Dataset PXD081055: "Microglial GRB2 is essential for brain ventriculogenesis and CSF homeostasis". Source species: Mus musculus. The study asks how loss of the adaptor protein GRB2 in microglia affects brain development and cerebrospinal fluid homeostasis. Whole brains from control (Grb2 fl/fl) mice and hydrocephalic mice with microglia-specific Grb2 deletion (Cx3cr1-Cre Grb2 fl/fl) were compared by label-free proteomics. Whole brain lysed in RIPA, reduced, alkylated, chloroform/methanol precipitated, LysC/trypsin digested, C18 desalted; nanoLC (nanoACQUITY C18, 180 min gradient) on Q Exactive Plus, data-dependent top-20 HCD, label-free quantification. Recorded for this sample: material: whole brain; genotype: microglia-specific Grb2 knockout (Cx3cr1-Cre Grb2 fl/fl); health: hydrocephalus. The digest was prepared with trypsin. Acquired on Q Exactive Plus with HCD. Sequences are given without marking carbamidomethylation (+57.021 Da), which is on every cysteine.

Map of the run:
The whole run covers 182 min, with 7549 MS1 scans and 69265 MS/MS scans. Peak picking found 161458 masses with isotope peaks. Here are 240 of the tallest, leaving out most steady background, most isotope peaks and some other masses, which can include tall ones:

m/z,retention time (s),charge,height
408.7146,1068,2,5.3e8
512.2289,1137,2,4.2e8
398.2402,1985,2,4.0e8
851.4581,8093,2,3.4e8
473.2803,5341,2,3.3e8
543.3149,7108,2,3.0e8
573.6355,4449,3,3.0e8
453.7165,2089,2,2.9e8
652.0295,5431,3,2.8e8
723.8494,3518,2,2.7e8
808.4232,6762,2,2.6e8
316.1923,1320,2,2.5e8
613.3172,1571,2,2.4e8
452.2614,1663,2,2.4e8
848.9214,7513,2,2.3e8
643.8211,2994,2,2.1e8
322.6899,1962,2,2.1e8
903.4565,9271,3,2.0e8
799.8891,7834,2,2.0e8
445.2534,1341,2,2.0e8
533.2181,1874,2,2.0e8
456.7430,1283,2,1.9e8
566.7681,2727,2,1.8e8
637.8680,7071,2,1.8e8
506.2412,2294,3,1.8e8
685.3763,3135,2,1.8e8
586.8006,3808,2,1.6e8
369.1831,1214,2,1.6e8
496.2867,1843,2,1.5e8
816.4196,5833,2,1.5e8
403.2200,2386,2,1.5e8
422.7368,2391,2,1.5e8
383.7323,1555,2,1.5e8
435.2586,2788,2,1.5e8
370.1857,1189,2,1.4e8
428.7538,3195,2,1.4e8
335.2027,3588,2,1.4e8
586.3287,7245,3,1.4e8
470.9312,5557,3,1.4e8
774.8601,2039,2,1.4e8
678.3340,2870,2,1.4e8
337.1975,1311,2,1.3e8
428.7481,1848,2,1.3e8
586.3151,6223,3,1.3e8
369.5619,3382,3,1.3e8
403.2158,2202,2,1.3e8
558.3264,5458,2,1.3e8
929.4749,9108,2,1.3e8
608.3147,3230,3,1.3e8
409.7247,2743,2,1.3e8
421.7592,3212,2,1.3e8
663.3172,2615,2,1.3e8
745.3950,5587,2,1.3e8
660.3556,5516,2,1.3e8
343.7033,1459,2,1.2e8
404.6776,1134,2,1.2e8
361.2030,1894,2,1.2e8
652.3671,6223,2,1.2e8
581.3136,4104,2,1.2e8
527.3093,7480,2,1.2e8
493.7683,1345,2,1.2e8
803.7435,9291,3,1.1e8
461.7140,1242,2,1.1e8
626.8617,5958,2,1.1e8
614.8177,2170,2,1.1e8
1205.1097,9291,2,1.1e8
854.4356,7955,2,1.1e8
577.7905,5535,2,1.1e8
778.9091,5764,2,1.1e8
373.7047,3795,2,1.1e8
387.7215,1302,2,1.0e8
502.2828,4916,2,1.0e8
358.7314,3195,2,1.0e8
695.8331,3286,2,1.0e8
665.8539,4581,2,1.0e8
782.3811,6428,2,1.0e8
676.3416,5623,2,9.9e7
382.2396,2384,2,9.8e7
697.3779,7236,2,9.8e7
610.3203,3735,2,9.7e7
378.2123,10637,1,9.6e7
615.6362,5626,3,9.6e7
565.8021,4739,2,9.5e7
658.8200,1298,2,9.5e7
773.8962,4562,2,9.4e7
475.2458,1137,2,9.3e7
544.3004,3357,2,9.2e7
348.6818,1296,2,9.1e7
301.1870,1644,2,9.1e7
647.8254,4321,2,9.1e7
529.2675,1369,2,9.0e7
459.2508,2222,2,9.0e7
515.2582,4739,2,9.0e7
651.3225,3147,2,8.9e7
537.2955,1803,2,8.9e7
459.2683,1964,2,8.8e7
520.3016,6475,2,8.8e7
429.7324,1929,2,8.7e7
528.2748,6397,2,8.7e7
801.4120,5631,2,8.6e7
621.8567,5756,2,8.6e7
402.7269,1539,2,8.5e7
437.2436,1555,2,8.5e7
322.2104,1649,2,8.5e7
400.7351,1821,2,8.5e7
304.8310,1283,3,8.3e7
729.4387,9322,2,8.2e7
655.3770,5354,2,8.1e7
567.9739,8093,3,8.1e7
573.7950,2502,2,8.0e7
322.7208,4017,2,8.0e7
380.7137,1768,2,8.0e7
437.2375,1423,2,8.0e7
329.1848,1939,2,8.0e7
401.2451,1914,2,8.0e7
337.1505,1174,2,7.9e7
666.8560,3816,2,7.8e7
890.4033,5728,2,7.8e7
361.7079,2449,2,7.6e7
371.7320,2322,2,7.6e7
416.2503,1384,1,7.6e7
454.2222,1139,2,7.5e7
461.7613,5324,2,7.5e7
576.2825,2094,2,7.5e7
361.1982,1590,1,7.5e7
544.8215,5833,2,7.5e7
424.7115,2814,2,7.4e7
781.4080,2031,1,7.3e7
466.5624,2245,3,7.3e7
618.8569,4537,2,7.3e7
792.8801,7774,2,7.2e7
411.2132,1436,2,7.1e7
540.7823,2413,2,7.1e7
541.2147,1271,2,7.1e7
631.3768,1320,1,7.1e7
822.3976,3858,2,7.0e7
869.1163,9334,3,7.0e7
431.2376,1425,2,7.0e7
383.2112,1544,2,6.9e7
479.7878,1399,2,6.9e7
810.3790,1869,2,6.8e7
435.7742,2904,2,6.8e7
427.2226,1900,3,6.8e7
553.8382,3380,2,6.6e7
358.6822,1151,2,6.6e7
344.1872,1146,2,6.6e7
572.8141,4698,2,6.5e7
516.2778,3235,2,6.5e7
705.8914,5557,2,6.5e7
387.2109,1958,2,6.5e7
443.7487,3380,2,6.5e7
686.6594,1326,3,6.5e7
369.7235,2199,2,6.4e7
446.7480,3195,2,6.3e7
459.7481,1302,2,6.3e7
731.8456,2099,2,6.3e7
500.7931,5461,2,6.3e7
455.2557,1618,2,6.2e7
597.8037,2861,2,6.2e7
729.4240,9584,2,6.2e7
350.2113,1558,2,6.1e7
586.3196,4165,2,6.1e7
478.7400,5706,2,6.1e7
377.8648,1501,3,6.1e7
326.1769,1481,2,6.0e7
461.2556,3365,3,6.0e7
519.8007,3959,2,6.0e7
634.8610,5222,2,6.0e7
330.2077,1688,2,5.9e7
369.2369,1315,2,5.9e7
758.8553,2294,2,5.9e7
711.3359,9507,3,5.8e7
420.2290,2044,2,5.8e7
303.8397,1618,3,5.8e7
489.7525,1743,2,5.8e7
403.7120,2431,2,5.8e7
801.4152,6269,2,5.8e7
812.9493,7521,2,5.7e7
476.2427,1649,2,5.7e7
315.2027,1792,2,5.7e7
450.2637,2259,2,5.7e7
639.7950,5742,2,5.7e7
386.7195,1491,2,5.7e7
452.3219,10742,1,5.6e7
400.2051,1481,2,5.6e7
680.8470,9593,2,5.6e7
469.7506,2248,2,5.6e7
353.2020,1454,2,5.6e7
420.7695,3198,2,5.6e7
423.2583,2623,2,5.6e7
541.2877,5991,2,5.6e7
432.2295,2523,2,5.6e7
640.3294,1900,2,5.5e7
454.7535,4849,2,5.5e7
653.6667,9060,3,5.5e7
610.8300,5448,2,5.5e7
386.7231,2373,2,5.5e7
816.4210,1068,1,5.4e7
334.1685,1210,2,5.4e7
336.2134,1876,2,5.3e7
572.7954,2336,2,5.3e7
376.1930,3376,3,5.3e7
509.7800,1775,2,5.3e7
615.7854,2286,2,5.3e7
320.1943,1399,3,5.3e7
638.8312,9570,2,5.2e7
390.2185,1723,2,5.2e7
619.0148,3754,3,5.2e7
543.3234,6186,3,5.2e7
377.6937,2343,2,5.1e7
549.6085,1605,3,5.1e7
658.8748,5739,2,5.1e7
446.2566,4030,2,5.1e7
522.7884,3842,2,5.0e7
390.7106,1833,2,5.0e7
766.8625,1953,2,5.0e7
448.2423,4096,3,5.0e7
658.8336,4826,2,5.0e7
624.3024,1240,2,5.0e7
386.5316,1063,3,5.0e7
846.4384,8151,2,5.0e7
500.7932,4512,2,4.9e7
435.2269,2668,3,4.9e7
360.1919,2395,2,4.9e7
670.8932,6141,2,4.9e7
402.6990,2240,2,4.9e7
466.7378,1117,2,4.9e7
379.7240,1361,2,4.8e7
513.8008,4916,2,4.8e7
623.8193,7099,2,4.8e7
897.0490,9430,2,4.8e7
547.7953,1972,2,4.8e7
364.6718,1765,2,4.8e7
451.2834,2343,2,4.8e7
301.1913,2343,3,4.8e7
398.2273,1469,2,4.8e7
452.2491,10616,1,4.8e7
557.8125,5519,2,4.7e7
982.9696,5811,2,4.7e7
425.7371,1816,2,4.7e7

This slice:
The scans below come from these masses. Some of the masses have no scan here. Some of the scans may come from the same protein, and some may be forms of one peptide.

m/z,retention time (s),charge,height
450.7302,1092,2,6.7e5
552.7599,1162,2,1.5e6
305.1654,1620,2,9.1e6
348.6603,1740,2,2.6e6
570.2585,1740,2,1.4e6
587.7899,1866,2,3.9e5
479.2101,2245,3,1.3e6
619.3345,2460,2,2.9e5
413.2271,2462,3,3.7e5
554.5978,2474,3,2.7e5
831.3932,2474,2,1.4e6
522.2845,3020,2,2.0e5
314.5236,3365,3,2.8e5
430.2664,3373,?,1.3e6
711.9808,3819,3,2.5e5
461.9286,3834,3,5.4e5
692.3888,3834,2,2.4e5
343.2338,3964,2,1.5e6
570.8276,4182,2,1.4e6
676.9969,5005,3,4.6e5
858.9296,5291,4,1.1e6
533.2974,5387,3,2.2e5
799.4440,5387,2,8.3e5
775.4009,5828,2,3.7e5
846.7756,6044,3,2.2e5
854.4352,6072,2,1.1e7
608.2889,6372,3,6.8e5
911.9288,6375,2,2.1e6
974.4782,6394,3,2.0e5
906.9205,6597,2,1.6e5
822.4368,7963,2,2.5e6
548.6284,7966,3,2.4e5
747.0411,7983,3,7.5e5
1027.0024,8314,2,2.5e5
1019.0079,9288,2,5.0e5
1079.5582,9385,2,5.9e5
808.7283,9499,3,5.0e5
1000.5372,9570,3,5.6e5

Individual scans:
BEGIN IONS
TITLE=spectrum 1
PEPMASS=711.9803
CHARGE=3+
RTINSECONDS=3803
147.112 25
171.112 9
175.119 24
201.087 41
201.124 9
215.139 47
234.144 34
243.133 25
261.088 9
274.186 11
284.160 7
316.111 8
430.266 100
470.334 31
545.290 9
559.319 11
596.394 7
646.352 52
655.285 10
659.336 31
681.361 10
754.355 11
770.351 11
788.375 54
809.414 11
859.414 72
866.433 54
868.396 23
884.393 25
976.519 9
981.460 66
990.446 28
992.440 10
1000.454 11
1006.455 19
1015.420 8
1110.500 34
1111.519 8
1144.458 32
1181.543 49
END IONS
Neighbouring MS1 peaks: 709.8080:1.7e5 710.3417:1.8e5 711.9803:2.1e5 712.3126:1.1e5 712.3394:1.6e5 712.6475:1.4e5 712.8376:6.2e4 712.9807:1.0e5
Rank 1: AVSMHEVNM(ox)EMAENDPVSK, highly likely
From: Sodium/calcium exchanger 1 (Slc8a1, P70414)
Fragment matches:
y1	147.112
y2	234.144
y4	430.266
y5	545.290
y6	659.336
y7	788.375
y8	859.414
y9	990.446
b2	171.112
b6	655.285
b7	754.355
b8	868.396
b9	1015.420
b10	1144.458
internal-AE	201.087
internal-EM	261.088
internal-PVS	284.160
Another precursor seems to contribute: ELAEDGYSGVEVR [z=2] - y1 175.119, b2 243.133, y2 274.186, y5 559.319, y6 646.352, y7 809.414, y8 866.433, y9 981.460, y10 1110.500, y11 1181.543

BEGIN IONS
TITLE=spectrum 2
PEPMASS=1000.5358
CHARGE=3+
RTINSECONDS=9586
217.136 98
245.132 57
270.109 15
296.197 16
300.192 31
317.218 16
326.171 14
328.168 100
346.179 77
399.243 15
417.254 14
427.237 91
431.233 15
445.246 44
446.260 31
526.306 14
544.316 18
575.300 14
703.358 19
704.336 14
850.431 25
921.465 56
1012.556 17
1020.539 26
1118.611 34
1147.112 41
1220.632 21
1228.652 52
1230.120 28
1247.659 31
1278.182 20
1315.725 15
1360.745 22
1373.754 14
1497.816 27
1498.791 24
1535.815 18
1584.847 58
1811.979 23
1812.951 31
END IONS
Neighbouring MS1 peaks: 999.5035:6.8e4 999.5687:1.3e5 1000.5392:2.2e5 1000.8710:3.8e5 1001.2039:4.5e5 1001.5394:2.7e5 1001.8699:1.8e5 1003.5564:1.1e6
Rank 1: MITVVYGPDLVNISHLNLVAFQEEVAK, almost certain
From: 1-phosphatidylinositol 4,5-bisphosphate phosphodiesterase beta-1 (Plcb1, Q9Z1B3)
Fragment matches:
y3	317.218
y4	446.260
y5	575.300
y6	703.358
y7	850.431
y8	921.465
y9	1020.539
y11	1247.659
y12	1360.745
y13	1497.816
y14	1584.847
y16	1811.979
y18^2+	1012.556
y20^2+	1118.611
y21^2+	1147.112
y22^2+	1228.652
y23^2+	1278.182
b2	245.132
b3	346.179
b4	445.246
b5	544.316
y3-NH3	300.192
b3-H2O	328.168
b4-H2O	427.237
b5-H2O	526.306
a2	217.136
a4	417.254
internal-GPD	270.109
internal-PDL	326.171

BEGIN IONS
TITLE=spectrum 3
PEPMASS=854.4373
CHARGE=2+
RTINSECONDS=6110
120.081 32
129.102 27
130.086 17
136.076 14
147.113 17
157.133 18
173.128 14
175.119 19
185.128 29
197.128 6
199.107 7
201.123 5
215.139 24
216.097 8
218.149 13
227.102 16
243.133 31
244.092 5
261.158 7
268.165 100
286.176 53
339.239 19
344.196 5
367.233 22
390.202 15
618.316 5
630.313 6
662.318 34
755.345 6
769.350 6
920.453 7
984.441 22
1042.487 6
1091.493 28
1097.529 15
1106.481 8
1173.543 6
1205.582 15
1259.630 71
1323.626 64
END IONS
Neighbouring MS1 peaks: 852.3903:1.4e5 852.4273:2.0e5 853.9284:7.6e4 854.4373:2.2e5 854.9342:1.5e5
Rank 1: ALTVPELTQQM(ox)FDAK, highly likely
From: Tubulin beta-4B chain (Tubb4b, P68372) (or a close relative)
Fragment matches:
y1	147.113
y2	218.149
y6	755.345
y8	984.441
y9	1097.529
y11	1323.626
y11^2+	662.318
b2	185.128
b3	286.176
y1-H2O	129.102
y1-NH3	130.086
y2-NH3	201.123
y11-CH4SO	1259.630
y11-CH4SO^2+	630.313
b3-H2O	268.165
b4-H2O	367.233
a2	157.133
internal-VP	197.128
internal-PE-CO	199.107
internal-LT	215.139
internal-PE	227.102
internal-EL	243.133
imm. F	120.081

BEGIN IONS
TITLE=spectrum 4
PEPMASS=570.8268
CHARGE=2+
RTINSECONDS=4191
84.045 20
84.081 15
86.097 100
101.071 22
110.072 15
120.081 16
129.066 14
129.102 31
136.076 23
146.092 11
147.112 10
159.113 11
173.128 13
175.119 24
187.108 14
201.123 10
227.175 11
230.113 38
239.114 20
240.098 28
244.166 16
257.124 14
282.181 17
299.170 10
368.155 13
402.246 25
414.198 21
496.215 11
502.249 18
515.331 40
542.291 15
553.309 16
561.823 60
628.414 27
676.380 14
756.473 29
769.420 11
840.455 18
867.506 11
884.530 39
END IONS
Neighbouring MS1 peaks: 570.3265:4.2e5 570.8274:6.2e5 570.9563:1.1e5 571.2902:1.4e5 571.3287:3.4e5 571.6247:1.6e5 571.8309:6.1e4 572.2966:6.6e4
Rank 1: QQQQLLNLR, almost certain
From: 1-phosphatidylinositol 4,5-bisphosphate phosphodiesterase beta-1 (Plcb1, Q9Z1B3)
Fragment matches:
y1	175.119
y3	402.246
y4	515.331
y5	628.414
y6	756.473
y7	884.530
b2	257.124
y7-NH3	867.506
b2-H2O	239.114
b2-NH3	240.098
b3-NH3	368.155
b4-NH3	496.215
a1	101.071
p-H2O^2+	561.823
internal-LL	227.175
imm. Q-NH3	84.045
imm. L/I	86.097

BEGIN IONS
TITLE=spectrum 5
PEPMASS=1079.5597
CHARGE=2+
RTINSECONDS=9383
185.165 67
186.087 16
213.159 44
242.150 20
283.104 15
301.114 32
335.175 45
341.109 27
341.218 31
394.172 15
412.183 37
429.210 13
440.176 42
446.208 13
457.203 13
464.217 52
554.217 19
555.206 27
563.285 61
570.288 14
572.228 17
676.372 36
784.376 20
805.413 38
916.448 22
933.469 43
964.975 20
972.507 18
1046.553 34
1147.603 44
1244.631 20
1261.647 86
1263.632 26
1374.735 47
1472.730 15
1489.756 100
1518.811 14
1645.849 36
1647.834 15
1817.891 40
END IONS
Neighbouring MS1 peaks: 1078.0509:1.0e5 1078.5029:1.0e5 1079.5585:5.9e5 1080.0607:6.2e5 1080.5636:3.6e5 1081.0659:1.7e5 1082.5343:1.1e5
Rank 1: VIQGDGVDINTLQEIVEGMK, almost certain
From: Nicotinamide phosphoribosyltransferase (Nampt, Q99KQ4)
Fragment matches:
y3	335.175
y4	464.217
y5	563.285
y6	676.372
y7	805.413
y8	933.469
y9	1046.553
y10	1147.603
y11	1261.647
y12	1374.735
y13	1489.756
y15	1645.849
y17	1817.891
b2	213.159
b3	341.218
b6	570.288
b8	784.376
y4-H2O	446.208
y8-NH3	916.448
y13-NH3	1472.730
y18-NH3^2+	964.975
a2	185.165
internal-QG	186.087
internal-IQ	242.150
internal-QGD	301.114

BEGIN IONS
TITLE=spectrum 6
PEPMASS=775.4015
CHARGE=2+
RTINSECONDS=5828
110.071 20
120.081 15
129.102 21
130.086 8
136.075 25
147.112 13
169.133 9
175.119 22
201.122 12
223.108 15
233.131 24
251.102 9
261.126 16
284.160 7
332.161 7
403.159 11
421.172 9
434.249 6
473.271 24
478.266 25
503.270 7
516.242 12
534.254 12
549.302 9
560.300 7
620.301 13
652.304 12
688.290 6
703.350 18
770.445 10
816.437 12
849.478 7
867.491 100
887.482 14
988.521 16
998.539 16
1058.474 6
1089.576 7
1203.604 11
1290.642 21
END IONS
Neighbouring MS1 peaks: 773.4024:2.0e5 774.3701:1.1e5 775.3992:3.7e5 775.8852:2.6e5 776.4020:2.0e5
Rank 1: SYTSLMPPLSPQTK, almost certain
From: Ras association (RalGDS/AF-6) and pleckstrin homology domains 1 (Raph1, F2Z3U3)
Fragment matches:
y1	147.112
y4	473.271
y5	560.300
y7	770.445
y8	867.491
y8^2+	434.249
y9	998.539
b2	251.102
y1-H2O	129.102
y1-NH3	130.086
y8-H2O	849.478
b4-H2O	421.172
b5-H2O	534.254
a2	223.108
internal-SL	201.122
internal-SLM	332.161
imm. Y	136.075

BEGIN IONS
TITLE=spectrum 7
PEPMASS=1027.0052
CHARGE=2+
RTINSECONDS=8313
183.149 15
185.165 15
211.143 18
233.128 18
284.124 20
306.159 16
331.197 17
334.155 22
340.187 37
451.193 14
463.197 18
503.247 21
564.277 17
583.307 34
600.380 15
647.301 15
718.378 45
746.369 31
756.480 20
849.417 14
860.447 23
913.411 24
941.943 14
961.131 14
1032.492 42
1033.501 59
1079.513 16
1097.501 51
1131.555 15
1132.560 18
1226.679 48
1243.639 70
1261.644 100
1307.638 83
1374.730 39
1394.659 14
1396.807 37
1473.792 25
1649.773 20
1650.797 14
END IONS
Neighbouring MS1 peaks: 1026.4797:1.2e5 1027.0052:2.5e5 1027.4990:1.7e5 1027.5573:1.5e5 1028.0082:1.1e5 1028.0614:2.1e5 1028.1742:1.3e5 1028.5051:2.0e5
Rank 1: YPLESGVPLPSPMDLM(ox)YK, about even; YPLESGVPLPSPM(ox)DLMYK, less likely
From: 1-phosphatidylinositol 4,5-bisphosphate phosphodiesterase beta-1 (Plcb1, Q9Z1B3)
Fragment matches under the best match:
y7	913.411
y9	1097.501
y11	1307.638
b4	503.247
b6	647.301
b7	746.369
y7-CH4SO	849.417
y9-CH4SO	1033.501
y11-CH4SO	1243.639
a2	233.128
a7	718.378
internal-PLE	340.187
internal-PLESGV	583.307

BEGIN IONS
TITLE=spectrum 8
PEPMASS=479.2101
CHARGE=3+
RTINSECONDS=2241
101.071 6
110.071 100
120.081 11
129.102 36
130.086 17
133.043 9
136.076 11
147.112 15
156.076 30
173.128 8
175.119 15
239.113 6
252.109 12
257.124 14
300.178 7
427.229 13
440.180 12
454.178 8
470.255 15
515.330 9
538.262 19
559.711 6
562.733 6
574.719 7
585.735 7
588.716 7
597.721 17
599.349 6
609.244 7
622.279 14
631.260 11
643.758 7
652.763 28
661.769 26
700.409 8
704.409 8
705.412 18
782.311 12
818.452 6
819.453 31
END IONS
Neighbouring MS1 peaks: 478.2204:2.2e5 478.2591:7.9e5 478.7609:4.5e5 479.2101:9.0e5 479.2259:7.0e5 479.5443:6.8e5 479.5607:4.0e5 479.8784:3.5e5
Rank 1: ISVYYNEASSHK plus a calcium ion in place of two protons (+37.947 Da), site not determined, about even
From: Tubulin beta-3 chain (Tubb3, Q9ERD7), if the peptide is right
Fragment matches:
y1	147.112
y11^2+	661.769
y1-H2O	129.102
y1-NH3	130.086
y9-H2O^2+	559.711
y10-H2O^2+	609.244
y11-H2O^2+	652.763
a2	173.128
imm. H	110.071
imm. Y	136.076

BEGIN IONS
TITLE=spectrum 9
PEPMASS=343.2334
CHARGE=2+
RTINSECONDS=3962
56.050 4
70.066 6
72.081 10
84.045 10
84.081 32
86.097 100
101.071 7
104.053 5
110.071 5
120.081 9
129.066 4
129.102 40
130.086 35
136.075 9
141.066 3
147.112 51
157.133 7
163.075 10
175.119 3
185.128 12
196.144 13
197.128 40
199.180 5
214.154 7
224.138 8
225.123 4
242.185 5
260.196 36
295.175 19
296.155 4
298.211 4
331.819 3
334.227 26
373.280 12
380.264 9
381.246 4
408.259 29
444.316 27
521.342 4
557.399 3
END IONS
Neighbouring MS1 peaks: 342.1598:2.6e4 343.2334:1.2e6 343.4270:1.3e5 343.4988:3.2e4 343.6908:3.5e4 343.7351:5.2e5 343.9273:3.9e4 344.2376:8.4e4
Rank 1: AGIALIK, almost certain
From: Nicotinamide phosphoribosyltransferase (Nampt, Q99KQ4)
Fragment matches:
y1	147.112
y2	260.196
y3	373.280
y4	444.316
y5	557.399
b2	129.066
y1-H2O	129.102
y1-NH3	130.086
y2-H2O	242.185
b3-H2O	224.138
b4-H2O	295.175
b5-H2O	408.259
b6-H2O	521.342
a2	101.071
a3	214.154
p-H2O^2+	334.227
internal-IA-CO	157.133
internal-IA	185.128
internal-IAL	298.211
imm. K-NH3	84.081
imm. L/I	86.097

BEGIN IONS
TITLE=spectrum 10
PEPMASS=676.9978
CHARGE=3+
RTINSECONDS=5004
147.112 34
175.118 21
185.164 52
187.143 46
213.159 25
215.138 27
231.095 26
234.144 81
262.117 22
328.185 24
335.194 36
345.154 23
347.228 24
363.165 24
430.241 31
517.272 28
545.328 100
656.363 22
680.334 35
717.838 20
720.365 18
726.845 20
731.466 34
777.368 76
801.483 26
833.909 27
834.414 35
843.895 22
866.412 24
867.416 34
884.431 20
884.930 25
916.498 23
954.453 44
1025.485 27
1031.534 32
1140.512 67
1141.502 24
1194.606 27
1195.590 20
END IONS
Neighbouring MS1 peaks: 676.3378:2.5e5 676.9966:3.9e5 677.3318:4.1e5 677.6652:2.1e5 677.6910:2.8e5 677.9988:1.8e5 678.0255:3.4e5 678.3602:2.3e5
Rank 1: GGFTLTEEYDDKQPLTSK, almost certain
From: a variant or close relative of Sodium/calcium exchanger 1 (Slc8a1, P70414)
Fragment matches:
y1	147.112
y2	234.144
y3	335.194
y5	545.328
y7	801.483
y9	1031.534
y10	1194.606
y12^2+	726.845
y13^2+	777.368
y14^2+	833.909
y15^2+	884.431
b3	262.117
b4	363.165
y6-NH3	656.363
y12-H2O^2+	717.838
b4-H2O	345.154
internal-TL-CO	187.143
internal-TL	215.138
internal-TE	231.095
y14^2+ M+1	834.414
y15^2+ M+1	884.930
Another precursor seems to contribute: VLDASWYSPGTR [z=2] - y1 175.118, b2 213.159, b3 328.185, y4 430.241, y5 517.272, y6 680.334, y7 866.412

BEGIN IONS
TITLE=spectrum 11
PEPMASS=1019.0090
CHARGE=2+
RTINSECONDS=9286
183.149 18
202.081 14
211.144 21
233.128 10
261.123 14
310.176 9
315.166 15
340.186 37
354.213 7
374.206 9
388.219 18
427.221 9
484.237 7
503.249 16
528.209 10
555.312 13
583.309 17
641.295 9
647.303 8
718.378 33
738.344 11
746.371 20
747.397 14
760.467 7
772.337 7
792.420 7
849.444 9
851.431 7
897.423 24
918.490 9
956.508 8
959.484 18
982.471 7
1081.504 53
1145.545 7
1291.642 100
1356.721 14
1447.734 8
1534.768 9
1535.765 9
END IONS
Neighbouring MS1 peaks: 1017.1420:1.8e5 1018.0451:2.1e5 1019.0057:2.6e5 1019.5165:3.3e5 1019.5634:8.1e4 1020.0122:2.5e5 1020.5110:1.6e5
Rank 1: YPLESGVPLPSPMDLMYK, almost certain
From: 1-phosphatidylinositol 4,5-bisphosphate phosphodiesterase beta-1 (Plcb1, Q9Z1B3)
Fragment matches:
y2	310.176
y7	897.423
y9	1081.504
y11	1291.642
y13	1447.734
y14	1534.768
b2	261.123
b3	374.206
b4	503.249
b6	647.303
b7	746.371
b9	956.508
a2	233.128
a7	718.378
internal-PL-CO	183.149
internal-PL	211.144
internal-PLE	340.186
internal-PLES	427.221
internal-PLESG	484.237
internal-PSPMD	528.209
internal-PLESGV	583.309
internal-PSPMDL	641.295
y14 M+1	1535.765

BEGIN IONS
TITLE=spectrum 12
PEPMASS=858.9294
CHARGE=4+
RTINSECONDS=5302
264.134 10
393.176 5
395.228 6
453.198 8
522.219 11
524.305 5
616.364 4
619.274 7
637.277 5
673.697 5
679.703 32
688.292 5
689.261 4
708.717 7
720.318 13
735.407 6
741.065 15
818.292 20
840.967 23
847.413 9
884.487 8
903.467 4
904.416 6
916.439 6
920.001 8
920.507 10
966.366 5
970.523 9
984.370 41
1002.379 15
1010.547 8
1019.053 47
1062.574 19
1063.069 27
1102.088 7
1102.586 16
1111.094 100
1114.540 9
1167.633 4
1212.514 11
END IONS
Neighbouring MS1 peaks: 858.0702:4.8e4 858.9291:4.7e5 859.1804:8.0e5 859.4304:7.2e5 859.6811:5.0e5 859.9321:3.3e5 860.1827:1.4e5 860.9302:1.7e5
Rank 1: T(ph)PSPPEEPSPLPSPTASPNHTLAPASPAPVRPR, about even; TPS(ph)PPEEPSPLPSPTASPNHTLAPASPAPVRPR, about even
From: Amphiphysin (Amph, Q7TQF7)
Fragment matches under the best match:
y10^2+	524.305
y12^2+	616.364
y16^2+	840.967
y17^2+	884.487
y18^2+	920.001
y19^2+	970.523
y20^2+	1019.053
y20^3+	679.703
y21^2+	1062.574
y21^3+	708.717
y22^2+	1111.094
y22^3+	741.065
y23^2+	1167.633
b6	689.261
b7	818.292
b9	1002.379
b11	1212.514
y20-NH3^2+	1010.547
y22-H2O^2+	1102.088
y22-NH3^2+	1102.586
b7-H3PO4	720.318
b9-H2O	984.370
b11-H3PO4	1114.540
internal-PSPL	395.228
internal-PPEE	453.198
internal-PSPPEE	637.277
y18^2+ M+1	920.507
y21^2+ M+1	1063.069

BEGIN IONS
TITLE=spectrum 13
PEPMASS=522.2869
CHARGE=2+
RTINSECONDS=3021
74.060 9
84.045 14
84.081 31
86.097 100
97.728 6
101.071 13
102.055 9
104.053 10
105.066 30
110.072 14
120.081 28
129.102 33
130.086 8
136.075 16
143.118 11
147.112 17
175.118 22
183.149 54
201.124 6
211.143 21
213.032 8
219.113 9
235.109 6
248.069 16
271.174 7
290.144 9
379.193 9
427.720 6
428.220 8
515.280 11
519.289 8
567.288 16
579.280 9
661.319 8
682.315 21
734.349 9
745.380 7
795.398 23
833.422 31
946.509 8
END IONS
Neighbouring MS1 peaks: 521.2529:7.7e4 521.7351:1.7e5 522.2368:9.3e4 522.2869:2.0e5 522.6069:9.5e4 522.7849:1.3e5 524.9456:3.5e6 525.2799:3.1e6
Rank 1: PIVEEELSK, almost certain
From: Protein phosphatase inhibitor 2 (Ppp1r2, Q9DCL8)
Fragment matches:
y1	147.112
y6	734.349
y7	833.422
y8	946.509
b2	211.143
y1-H2O	129.102
y1-NH3	130.086
a2	183.149
imm. E-H2O	84.045
imm. K-NH3	84.081
imm. L/I	86.097
imm. E	102.055

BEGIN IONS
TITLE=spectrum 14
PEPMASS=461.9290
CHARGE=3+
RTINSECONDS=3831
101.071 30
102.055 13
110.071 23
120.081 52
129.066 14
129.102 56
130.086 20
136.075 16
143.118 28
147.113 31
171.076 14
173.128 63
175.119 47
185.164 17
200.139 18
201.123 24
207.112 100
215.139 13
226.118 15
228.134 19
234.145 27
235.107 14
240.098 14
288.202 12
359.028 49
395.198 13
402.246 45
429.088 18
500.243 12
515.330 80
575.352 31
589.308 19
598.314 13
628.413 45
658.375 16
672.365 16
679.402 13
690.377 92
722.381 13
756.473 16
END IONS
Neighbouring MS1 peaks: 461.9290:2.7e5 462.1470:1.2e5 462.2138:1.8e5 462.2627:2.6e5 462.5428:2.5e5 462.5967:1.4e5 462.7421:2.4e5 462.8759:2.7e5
Relative to scan 4, the neutral mass is about 243.13 Da heavier. Shared peaks include that scan's y1, y3, y4, y5 and y6. Shifted by that mass: that scan's b2 to 500.243 (b4 here).
Rank 1: DKQQQQLLNLR, almost certain
From: 1-phosphatidylinositol 4,5-bisphosphate phosphodiesterase beta-1 (Plcb1, Q9Z1B3)
Fragment matches:
y1	175.119
y2	288.202
y3	402.246
y4	515.330
y5	628.413
y6	756.473
b4	500.243
b2-H2O	226.118
imm. Q	101.071

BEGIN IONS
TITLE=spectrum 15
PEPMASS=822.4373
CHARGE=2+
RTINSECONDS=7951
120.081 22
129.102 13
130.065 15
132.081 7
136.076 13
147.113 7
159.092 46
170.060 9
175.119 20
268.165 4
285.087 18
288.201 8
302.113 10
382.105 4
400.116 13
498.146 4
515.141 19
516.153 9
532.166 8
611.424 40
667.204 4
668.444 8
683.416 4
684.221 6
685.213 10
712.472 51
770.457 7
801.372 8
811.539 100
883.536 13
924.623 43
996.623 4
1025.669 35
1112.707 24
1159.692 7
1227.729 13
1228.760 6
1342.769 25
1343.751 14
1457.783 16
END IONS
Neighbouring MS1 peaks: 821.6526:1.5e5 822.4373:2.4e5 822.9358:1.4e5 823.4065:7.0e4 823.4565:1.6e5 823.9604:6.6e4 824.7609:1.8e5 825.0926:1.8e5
Rank 1: WDDDSTIVTPIILR, almost certain
From: 1-phosphatidylinositol 4,5-bisphosphate phosphodiesterase beta-1 (Plcb1, Q9Z1B3)
Fragment matches:
y1	175.119
y2	288.201
y5	611.424
y6	712.472
y7	811.539
y8	924.623
y9	1025.669
y10	1112.707
y11	1227.729
y13	1457.783
b2	302.113
b4	532.166
imm. W	159.092

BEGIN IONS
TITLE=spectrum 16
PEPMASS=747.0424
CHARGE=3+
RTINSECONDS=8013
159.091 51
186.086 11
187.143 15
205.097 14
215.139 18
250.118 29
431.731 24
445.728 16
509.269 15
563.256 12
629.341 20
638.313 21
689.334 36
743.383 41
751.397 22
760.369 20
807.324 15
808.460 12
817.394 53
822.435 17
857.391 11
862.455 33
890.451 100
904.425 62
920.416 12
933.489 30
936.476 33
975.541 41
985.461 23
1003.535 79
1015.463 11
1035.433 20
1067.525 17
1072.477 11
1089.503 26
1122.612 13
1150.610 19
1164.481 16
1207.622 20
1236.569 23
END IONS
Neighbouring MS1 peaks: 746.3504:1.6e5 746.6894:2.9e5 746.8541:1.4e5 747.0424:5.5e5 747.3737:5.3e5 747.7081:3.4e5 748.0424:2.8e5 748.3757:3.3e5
Rank 1: LFRPDNFIFGQSGAGNNWAK, almost certain
From: Tubulin beta-3 chain (Tubb3, Q9ERD7)
Fragment matches:
y6	689.334
y7	760.369
y8	817.394
y9	904.425
y11	1089.503
y12	1236.569
b5	629.341
b6	743.383
b7	890.451
b7^2+	445.728
b8	1003.535
b9	1150.610
b10	1207.622
y10-NH3	1015.463
y11-NH3	1072.477
a7	862.455
a8	975.541
a9	1122.612
internal-GQ	186.086
internal-FG	205.097
imm. W	159.091

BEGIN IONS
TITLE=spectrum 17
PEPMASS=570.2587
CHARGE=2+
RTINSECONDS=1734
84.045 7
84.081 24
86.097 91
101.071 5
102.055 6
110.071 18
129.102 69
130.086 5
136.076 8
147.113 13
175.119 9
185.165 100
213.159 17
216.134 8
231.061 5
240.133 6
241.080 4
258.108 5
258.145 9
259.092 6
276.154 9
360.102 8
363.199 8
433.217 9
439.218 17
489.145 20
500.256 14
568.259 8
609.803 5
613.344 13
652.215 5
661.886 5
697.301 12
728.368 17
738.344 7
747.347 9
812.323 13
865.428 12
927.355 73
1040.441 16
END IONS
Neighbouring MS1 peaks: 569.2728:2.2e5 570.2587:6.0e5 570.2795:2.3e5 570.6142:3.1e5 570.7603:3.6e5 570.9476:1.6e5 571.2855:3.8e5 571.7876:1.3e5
Rank 1: VIDDEEYEK, highly likely
From: Sodium/calcium exchanger 1 (Slc8a1, P70414)
Fragment matches:
y1	147.113
y2	276.154
y3	439.218
y4	568.259
y5	697.301
y6	812.323
y7	927.355
y8	1040.441
b2	213.159
y1-H2O	129.102
y1-NH3	130.086
y2-H2O	258.145
a2	185.165
internal-DD	231.061
internal-EE-H2O	241.080
internal-EE	259.092
internal-DDE	360.102
internal-DDEE	489.145
imm. E-H2O	84.045
imm. K-NH3	84.081
imm. L/I	86.097
imm. E	102.055
imm. Y	136.076
Another precursor seems to contribute: SKEEQELHDIHSTR [z=3] - y1 175.119, b2 216.134, y3 363.199, y4 500.256, y5 613.344, y6 728.368, y7 865.428

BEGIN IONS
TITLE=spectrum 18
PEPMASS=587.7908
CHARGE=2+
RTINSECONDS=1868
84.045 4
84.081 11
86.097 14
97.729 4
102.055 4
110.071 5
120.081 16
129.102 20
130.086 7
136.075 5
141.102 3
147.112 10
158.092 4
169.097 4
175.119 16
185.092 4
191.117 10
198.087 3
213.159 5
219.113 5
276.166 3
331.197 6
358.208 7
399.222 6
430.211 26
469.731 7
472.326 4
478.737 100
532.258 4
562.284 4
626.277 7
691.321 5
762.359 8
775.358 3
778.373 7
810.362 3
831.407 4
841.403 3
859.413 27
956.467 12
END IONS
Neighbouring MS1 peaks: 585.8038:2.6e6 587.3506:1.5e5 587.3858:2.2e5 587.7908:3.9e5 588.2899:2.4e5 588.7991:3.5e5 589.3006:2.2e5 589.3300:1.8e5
Rank 1: FAPPAESGSPSK, almost certain
From: Ras association (RalGDS/AF-6) and pleckstrin homology domains 1 (Raph1, F2Z3U3)
Fragment matches:
y1	147.112
y3	331.197
y6	562.284
y7	691.321
y8	762.359
y9	859.413
y9^2+	430.211
y10	956.467
y10^2+	478.737
b2	219.113
y1-H2O	129.102
y1-NH3	130.086
y9-H2O	841.403
y10-H2O^2+	469.731
a2	191.117
internal-AP-CO	141.102
internal-AP	169.097
internal-SP	185.092
imm. E-H2O	84.045
imm. K-NH3	84.081
imm. E	102.055
imm. F	120.081

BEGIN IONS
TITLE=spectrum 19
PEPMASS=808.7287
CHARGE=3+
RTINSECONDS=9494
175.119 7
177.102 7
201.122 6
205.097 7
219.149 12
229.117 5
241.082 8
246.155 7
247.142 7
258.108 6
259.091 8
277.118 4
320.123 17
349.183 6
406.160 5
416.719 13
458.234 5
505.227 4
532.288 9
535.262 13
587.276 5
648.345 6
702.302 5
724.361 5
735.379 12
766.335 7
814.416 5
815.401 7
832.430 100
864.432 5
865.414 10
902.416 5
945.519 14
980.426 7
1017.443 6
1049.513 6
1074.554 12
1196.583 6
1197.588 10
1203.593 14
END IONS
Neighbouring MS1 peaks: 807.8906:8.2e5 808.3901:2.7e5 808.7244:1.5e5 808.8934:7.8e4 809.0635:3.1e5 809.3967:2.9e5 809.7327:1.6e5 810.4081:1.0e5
Rank 1: VFEEFNVDLQEELPSLWSSR, almost certain
From: Amphiphysin (Amph, Q7TQF7)
Fragment matches:
y1	175.119
y3	349.183
y4	535.262
y5	648.345
y6	735.379
y7	832.430
y7^2+	416.719
y8	945.519
y9	1074.554
y10	1203.593
b2	247.142
b4	505.227
b6	766.335
b7	865.414
b8	980.426
y7-H2O	814.416
y7-NH3	815.401
a2	219.149
internal-SL	201.122
internal-DL	229.117
internal-EE-H2O	241.082
internal-QE	258.108
internal-EE	259.091
internal-FE	277.118
internal-FEE	406.160

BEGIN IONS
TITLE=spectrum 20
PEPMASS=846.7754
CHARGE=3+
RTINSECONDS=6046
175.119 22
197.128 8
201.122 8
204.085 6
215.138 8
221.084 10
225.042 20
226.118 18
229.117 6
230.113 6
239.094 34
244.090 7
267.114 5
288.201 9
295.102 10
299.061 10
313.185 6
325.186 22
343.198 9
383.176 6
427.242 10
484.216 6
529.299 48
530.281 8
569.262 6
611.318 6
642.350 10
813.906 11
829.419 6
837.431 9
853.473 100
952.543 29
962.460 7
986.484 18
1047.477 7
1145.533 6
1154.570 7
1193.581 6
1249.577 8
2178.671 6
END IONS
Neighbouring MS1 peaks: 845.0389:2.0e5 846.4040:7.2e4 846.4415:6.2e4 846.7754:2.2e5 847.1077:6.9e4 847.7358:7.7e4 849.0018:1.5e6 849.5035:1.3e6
Rank 1: LTQADISEQPAMTTVVPQVPTSPK, highly likely
From: Ras association (RalGDS/AF-6) and pleckstrin homology domains 1 (Raph1, F2Z3U3)
Fragment matches:
y5	529.299
y8	853.473
y8^2+	427.242
y9	952.543
b2	215.138
b3	343.198
b6	642.350
b9	986.484
b11	1154.570
y3-H2O	313.185
b2-H2O	197.128
b3-H2O	325.186
internal-IS	201.122
internal-QP	226.118
internal-DI	229.117
internal-TQ	230.113

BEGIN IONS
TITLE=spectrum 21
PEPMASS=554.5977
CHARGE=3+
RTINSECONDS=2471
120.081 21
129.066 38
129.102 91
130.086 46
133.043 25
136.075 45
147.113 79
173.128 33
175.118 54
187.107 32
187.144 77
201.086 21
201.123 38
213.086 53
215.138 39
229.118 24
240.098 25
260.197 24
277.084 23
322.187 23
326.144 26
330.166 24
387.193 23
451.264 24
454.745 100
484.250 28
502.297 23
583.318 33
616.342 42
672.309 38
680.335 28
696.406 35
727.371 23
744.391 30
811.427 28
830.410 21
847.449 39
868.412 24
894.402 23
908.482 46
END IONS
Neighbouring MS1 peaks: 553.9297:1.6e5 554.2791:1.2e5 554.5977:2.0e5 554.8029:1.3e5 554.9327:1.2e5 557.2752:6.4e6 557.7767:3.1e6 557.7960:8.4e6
Rank 1: LTDVAEECQNNQLK, almost certain
From: 1-phosphatidylinositol 4,5-bisphosphate phosphodiesterase beta-1 (Plcb1, Q9Z1B3)
Fragment matches:
y1	147.113
y2	260.197
y4	502.297
y5	616.342
b2	215.138
b3	330.166
y1-H2O	129.102
y1-NH3	130.086
y6-NH3	727.371
a2	187.144
imm. C(cam)	133.043

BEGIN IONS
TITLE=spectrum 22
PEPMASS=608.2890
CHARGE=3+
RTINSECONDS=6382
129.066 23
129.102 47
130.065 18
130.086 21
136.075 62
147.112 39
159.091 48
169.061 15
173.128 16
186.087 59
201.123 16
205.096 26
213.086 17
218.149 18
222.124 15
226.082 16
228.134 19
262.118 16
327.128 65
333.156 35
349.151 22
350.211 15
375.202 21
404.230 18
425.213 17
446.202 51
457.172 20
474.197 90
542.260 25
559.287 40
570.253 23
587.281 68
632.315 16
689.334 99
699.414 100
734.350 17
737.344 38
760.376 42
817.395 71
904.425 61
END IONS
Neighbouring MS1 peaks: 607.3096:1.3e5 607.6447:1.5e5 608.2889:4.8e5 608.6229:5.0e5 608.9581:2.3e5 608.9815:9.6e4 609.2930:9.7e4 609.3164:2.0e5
Compared with scan 16, the neutral mass is about 416.26 Da lighter. The peaks in common include that scan's y6, y7, y8 and y9. Shifted by that mass: scan 16's b5 to 213.086 (b2 here), b6 to 327.128 (b3 here), b7 to 474.197 (b4 here), b8 to 587.281 (b5 here), b9 to 734.350 (b6 here).
Rank 1: PDNFIFGQSGAGNNWAK, almost certain
From: Tubulin beta-3 chain (Tubb3, Q9ERD7)
Fragment matches:
y1	147.112
y2	218.149
y3	404.230
y5	632.315
y6	689.334
y7	760.376
y8	817.395
y9	904.425
b2	213.086
b3	327.128
b4	474.197
b5	587.281
b6	734.350
y1-H2O	129.102
y1-NH3	130.086
y2-NH3	201.123
b4-NH3	457.172
b5-NH3	570.253
a4	446.202
a5	559.287
internal-GA	129.066
internal-GQ	186.087
internal-FG	205.096
internal-NF	262.118
internal-FGQ	333.156
internal-NFI	375.202
imm. W	159.091

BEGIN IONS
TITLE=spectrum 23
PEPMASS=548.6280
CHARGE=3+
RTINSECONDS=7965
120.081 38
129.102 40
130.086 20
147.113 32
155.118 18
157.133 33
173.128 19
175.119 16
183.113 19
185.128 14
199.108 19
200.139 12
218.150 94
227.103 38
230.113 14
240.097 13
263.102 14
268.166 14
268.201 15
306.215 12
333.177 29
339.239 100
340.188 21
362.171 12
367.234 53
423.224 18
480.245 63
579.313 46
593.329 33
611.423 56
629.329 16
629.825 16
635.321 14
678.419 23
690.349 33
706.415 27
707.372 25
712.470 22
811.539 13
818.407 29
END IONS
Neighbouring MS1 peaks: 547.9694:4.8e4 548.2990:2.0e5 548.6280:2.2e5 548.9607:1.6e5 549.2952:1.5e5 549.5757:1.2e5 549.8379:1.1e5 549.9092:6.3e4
Same neutral mass as scan 15, at another charge and at about the same time. Shared peaks include that scan's y1, y5, y6 and y7.
Rank 1: WDDDSTIVTPIILR, highly likely
From: 1-phosphatidylinositol 4,5-bisphosphate phosphodiesterase beta-1 (Plcb1, Q9Z1B3)
Fragment matches:
y1	175.119
y5	611.423
y5^2+	306.215
y6	712.470
y7	811.539

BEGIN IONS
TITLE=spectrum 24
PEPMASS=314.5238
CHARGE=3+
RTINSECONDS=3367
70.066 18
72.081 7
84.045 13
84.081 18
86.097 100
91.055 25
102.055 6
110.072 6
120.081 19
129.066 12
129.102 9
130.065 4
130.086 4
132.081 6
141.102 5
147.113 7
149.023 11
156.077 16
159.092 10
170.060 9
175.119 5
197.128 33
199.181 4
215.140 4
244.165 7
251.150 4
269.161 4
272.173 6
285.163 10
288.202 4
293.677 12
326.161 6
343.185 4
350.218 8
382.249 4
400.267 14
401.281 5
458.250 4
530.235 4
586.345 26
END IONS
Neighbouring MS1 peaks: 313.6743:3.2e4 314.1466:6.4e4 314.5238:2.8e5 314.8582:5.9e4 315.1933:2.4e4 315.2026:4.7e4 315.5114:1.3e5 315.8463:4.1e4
Rank 1: EILWRPK, almost certain
From: Asparagine synthetase [glutamine-hydrolyzing] (Asns, Q61024)
Fragment matches:
y1	147.113
y2	244.165
y3	400.267
y4	586.345
y4^2+	293.677
y5^2+	350.218
y1-H2O	129.102
y1-NH3	130.086
y4-NH3^2+	285.163
a1	102.055
a2	215.140
internal-WR	343.185
imm. P	70.066
imm. E-H2O	84.045
imm. K-NH3	84.081
imm. L/I	86.097
imm. W	159.092

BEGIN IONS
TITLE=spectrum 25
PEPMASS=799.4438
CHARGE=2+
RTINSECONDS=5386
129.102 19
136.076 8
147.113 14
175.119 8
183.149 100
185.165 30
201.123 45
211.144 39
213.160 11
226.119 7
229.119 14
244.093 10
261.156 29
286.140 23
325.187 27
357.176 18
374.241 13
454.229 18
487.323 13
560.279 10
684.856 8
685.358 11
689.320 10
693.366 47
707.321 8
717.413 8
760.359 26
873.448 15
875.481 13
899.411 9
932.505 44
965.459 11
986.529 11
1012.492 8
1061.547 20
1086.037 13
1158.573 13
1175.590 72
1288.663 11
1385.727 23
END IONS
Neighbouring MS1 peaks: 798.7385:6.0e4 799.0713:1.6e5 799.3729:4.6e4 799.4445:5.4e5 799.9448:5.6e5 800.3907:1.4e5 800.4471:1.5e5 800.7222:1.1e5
Rank 1: LVPINEGGTTELLNK, almost certain
From: Leucine zipper transcription factor-like protein 1 (Lztfl1, Q9JHQ5)
Fragment matches:
y1	147.113
y2	261.156
y3	374.241
y4	487.323
y6	717.413
y8	875.481
y9	932.505
y10	1061.547
y11	1175.590
y12	1288.663
y13	1385.727
y13^2+	693.366
b2	213.160
y1-H2O	129.102
y11-NH3	1158.573
y13-NH3^2+	684.856
a2	185.165
internal-PI-CO	183.149
internal-PI	211.144
internal-NE	244.093
internal-PIN	325.187
internal-INE	357.176
internal-PINE	454.229
y13-NH3^2+ M+1	685.358

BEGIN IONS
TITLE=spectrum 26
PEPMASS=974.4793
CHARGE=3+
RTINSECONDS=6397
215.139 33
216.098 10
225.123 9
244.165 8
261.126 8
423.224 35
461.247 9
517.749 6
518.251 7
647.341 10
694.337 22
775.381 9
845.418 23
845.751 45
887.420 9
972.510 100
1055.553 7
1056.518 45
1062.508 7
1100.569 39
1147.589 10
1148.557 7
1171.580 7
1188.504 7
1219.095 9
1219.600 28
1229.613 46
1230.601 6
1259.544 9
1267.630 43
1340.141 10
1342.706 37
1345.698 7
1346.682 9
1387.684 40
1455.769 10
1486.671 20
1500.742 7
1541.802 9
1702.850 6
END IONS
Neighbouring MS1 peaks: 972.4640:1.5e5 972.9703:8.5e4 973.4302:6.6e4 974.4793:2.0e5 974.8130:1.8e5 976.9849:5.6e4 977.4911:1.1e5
Rank 1: EIGSPPLDPTEHFLPEEEKLTEQER at M+1, highly likely
From: KIF-binding protein (Kifbp, Q6ZPU9)
Fragment matches:
y6	775.381
y11	1387.684
y11^2+	694.337
y12	1500.742
y17^2+	1056.518
y20^2+	1219.095
y21^2+	1267.630
b2-H2O	225.123
b21-H2O^2+	1171.580
a2	215.139
internal-PPLD	423.224
y20^2+ M+1	1219.600

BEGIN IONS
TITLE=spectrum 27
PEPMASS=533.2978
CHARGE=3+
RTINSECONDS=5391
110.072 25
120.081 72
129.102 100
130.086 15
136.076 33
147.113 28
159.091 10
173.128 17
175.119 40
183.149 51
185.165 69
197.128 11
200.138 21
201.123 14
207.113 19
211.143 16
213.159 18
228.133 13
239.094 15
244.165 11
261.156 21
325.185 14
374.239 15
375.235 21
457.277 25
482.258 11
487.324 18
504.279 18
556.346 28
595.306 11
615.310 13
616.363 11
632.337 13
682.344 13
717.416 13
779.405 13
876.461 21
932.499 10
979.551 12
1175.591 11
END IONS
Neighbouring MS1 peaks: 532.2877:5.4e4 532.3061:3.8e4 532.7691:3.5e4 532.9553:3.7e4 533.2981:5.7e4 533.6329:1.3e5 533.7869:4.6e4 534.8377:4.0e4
Same neutral mass as scan 25, at another charge and at about the same time. Shared peaks include scan 25's b2, y1, y2, y3, y4, y6, y9 and y11.
Rank 1: LVPINEGGTTELLNK, almost certain
From: Leucine zipper transcription factor-like protein 1 (Lztfl1, Q9JHQ5)
Fragment matches:
y1	147.113
y2	261.156
y3	374.239
y4	487.324
y4^2+	244.165
y5	616.363
y6	717.416
y9	932.499
y11	1175.591
b2	213.159
y1-H2O	129.102
y1-NH3	130.086
a2	185.165
internal-PIN	325.185

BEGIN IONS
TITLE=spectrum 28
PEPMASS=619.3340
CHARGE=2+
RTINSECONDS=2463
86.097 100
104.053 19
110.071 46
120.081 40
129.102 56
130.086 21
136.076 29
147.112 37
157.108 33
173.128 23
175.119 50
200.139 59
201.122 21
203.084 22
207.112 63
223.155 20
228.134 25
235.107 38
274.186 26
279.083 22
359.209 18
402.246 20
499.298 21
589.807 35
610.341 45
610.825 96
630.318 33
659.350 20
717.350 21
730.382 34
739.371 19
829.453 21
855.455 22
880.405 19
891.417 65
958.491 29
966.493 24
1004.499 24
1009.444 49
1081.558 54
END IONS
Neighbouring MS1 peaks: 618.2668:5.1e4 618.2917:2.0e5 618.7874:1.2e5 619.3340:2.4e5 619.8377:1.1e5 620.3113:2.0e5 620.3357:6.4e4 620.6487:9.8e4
Rank 1: RPEIGGELGGPR, almost certain
From: Sodium/calcium exchanger 1 (Slc8a1, P70414)
Fragment matches:
y1	175.119
y5	499.298
y9	855.455
y11	1081.558
b7	739.371
b10	966.493
y1-H2O	157.108
p-NH3^2+	610.825
internal-IGG	228.134
imm. L/I	86.097

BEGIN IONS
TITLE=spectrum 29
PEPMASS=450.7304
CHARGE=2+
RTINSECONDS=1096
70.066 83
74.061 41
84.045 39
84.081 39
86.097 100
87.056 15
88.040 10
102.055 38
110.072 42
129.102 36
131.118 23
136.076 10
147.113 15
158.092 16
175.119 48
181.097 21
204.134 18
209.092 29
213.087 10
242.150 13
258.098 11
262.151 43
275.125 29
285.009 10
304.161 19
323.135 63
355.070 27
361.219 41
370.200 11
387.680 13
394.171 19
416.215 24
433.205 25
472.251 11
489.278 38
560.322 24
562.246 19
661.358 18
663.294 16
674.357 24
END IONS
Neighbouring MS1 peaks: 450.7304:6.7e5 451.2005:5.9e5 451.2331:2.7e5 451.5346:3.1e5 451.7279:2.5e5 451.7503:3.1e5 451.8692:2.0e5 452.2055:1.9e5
Rank 1: EPNAQVSR, almost certain
From: OCIA domain-containing protein 1 (Ociad1, Q9CRD0)
Fragment matches:
y1	175.119
y2	262.151
y3	361.219
y4	489.278
y6	674.357
y1-NH3	158.092
y4-NH3	472.251
b2-H2O	209.092
b3-H2O	323.135
b4-H2O	394.171
a1	102.055
imm. P	70.066
imm. E-H2O	84.045
imm. N	87.056

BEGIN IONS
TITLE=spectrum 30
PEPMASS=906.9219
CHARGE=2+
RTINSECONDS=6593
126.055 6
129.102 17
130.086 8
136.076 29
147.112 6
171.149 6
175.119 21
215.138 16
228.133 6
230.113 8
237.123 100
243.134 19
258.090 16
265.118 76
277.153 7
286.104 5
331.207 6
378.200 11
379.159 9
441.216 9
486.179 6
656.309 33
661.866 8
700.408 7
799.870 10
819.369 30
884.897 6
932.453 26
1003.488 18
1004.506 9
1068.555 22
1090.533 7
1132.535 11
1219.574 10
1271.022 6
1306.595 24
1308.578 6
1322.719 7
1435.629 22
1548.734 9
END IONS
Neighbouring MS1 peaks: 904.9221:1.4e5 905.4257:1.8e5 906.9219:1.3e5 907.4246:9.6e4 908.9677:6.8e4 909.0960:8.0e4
Rank 1: TYLESSEALYSQYMK, almost certain
From: KIF-binding protein (Kifbp, Q6ZPU9)
Fragment matches:
y1	147.112
y3	441.216
y5	656.309
y6	819.369
y7	932.453
y8	1003.488
y9	1132.535
y10	1219.574
y11	1306.595
y12	1435.629
y13	1548.734
b2	265.118
b3	378.200
y1-H2O	129.102
y1-NH3	130.086
a2	237.123
internal-LE-CO	215.138
internal-LE	243.134
internal-YL	277.153
internal-YSQ	379.159
imm. Y	136.076

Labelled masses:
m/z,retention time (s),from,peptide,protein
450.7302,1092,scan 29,EPNAQVSR,Ociad1
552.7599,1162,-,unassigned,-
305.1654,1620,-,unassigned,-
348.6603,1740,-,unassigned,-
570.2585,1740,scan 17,VIDDEEYEK,Slc8a1
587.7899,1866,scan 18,FAPPAESGSPSK,Raph1
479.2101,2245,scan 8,ISVYYNEASSHK with a calcium ion in place of two protons (+37.947 Da); the site is not settled (only a guess),"Tubb3, if the peptide is right"
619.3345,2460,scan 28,RPEIGGELGGPR,Slc8a1
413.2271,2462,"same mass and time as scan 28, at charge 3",RPEIGGELGGPR,Slc8a1
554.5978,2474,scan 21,LTDVAEECQNNQLK,Plcb1
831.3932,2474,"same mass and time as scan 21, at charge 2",LTDVAEECQNNQLK,Plcb1
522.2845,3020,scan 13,PIVEEELSK,Ppp1r2
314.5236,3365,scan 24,EILWRPK,Asns
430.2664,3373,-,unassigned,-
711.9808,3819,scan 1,AVSMHEVNM(ox)EMAENDPVSK,Slc8a1
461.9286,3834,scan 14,DKQQQQLLNLR,Plcb1
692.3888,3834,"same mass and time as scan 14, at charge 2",DKQQQQLLNLR,Plcb1
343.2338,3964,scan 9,AGIALIK,Nampt
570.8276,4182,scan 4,QQQQLLNLR,Plcb1
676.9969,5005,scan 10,GGFTLTEEYDDKQPLTSK,a variant or close relative of Slc8a1
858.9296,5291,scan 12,T(ph)PSPPEEPSPLPSPTASPNHTLAPASPAPVRPR (site uncertain),Amph
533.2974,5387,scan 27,LVPINEGGTTELLNK,Lztfl1
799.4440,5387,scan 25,LVPINEGGTTELLNK,Lztfl1
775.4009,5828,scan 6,SYTSLMPPLSPQTK,Raph1
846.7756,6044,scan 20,LTQADISEQPAMTTVVPQVPTSPK,Raph1
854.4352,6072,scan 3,ALTVPELTQQM(ox)FDAK,Tubb4b (or a close relative)
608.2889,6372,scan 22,PDNFIFGQSGAGNNWAK,Tubb3
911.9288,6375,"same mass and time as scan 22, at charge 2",PDNFIFGQSGAGNNWAK,Tubb3
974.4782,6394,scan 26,EIGSPPLDPTEHFLPEEEKLTEQER at M+1,Kifbp
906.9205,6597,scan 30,TYLESSEALYSQYMK,Kifbp
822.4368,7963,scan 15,WDDDSTIVTPIILR,Plcb1
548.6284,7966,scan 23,WDDDSTIVTPIILR,Plcb1
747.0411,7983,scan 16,LFRPDNFIFGQSGAGNNWAK,Tubb3
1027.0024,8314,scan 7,YPLESGVPLPSPMDLM(ox)YK (site uncertain),Plcb1
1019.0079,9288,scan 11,YPLESGVPLPSPMDLMYK,Plcb1
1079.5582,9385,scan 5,VIQGDGVDINTLQEIVEGMK,Nampt
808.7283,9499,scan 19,VFEEFNVDLQEELPSLWSSR,Amph
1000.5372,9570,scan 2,MITVVYGPDLVNISHLNLVAFQEEVAK,Plcb1

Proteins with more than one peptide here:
- Scans 1, 10, 17 and 28: 4 peptides of Sodium/calcium exchanger 1 (Slc8a1, P70414) or of its close relatives.
- Scans 2, 4, 7, 11, 14, 15, 21 and 23: 6 peptides of 1-phosphatidylinositol 4,5-bisphosphate phosphodiesterase beta-1 (Plcb1, Q9Z1B3). These scans cover residues 31-44, 102-128, 444-461, 1010-1020 and 1042-1055 of its 1216 residues.
- Scans 5 and 9: 2 peptides of Nicotinamide phosphoribosyltransferase (Nampt, Q99KQ4). These scans cover residues 222-228 and 350-369 of its 491 residues.
- Scans 6, 18 and 20: 3 peptides of Ras association (RalGDS/AF-6) and pleckstrin homology domains 1 (Raph1, F2Z3U3). These scans cover residues 602-615, 1019-1030 and 1148-1171 of its 1266 residues.
- Scans 12 and 19: 2 peptides of Amphiphysin (Amph, Q7TQF7). These scans cover residues 179-198 and 260-292 of its 686 residues.
- Scans 16 and 22: 2 peptides of Tubulin beta-3 chain (Tubb3, Q9ERD7). These scans cover residues 84-103 of its 450 residues. Scan 8 may belong here too.
- Scans 26 and 30: 2 peptides of KIF-binding protein (Kifbp, Q6ZPU9). These scans cover residues 156-195 of its 617 residues.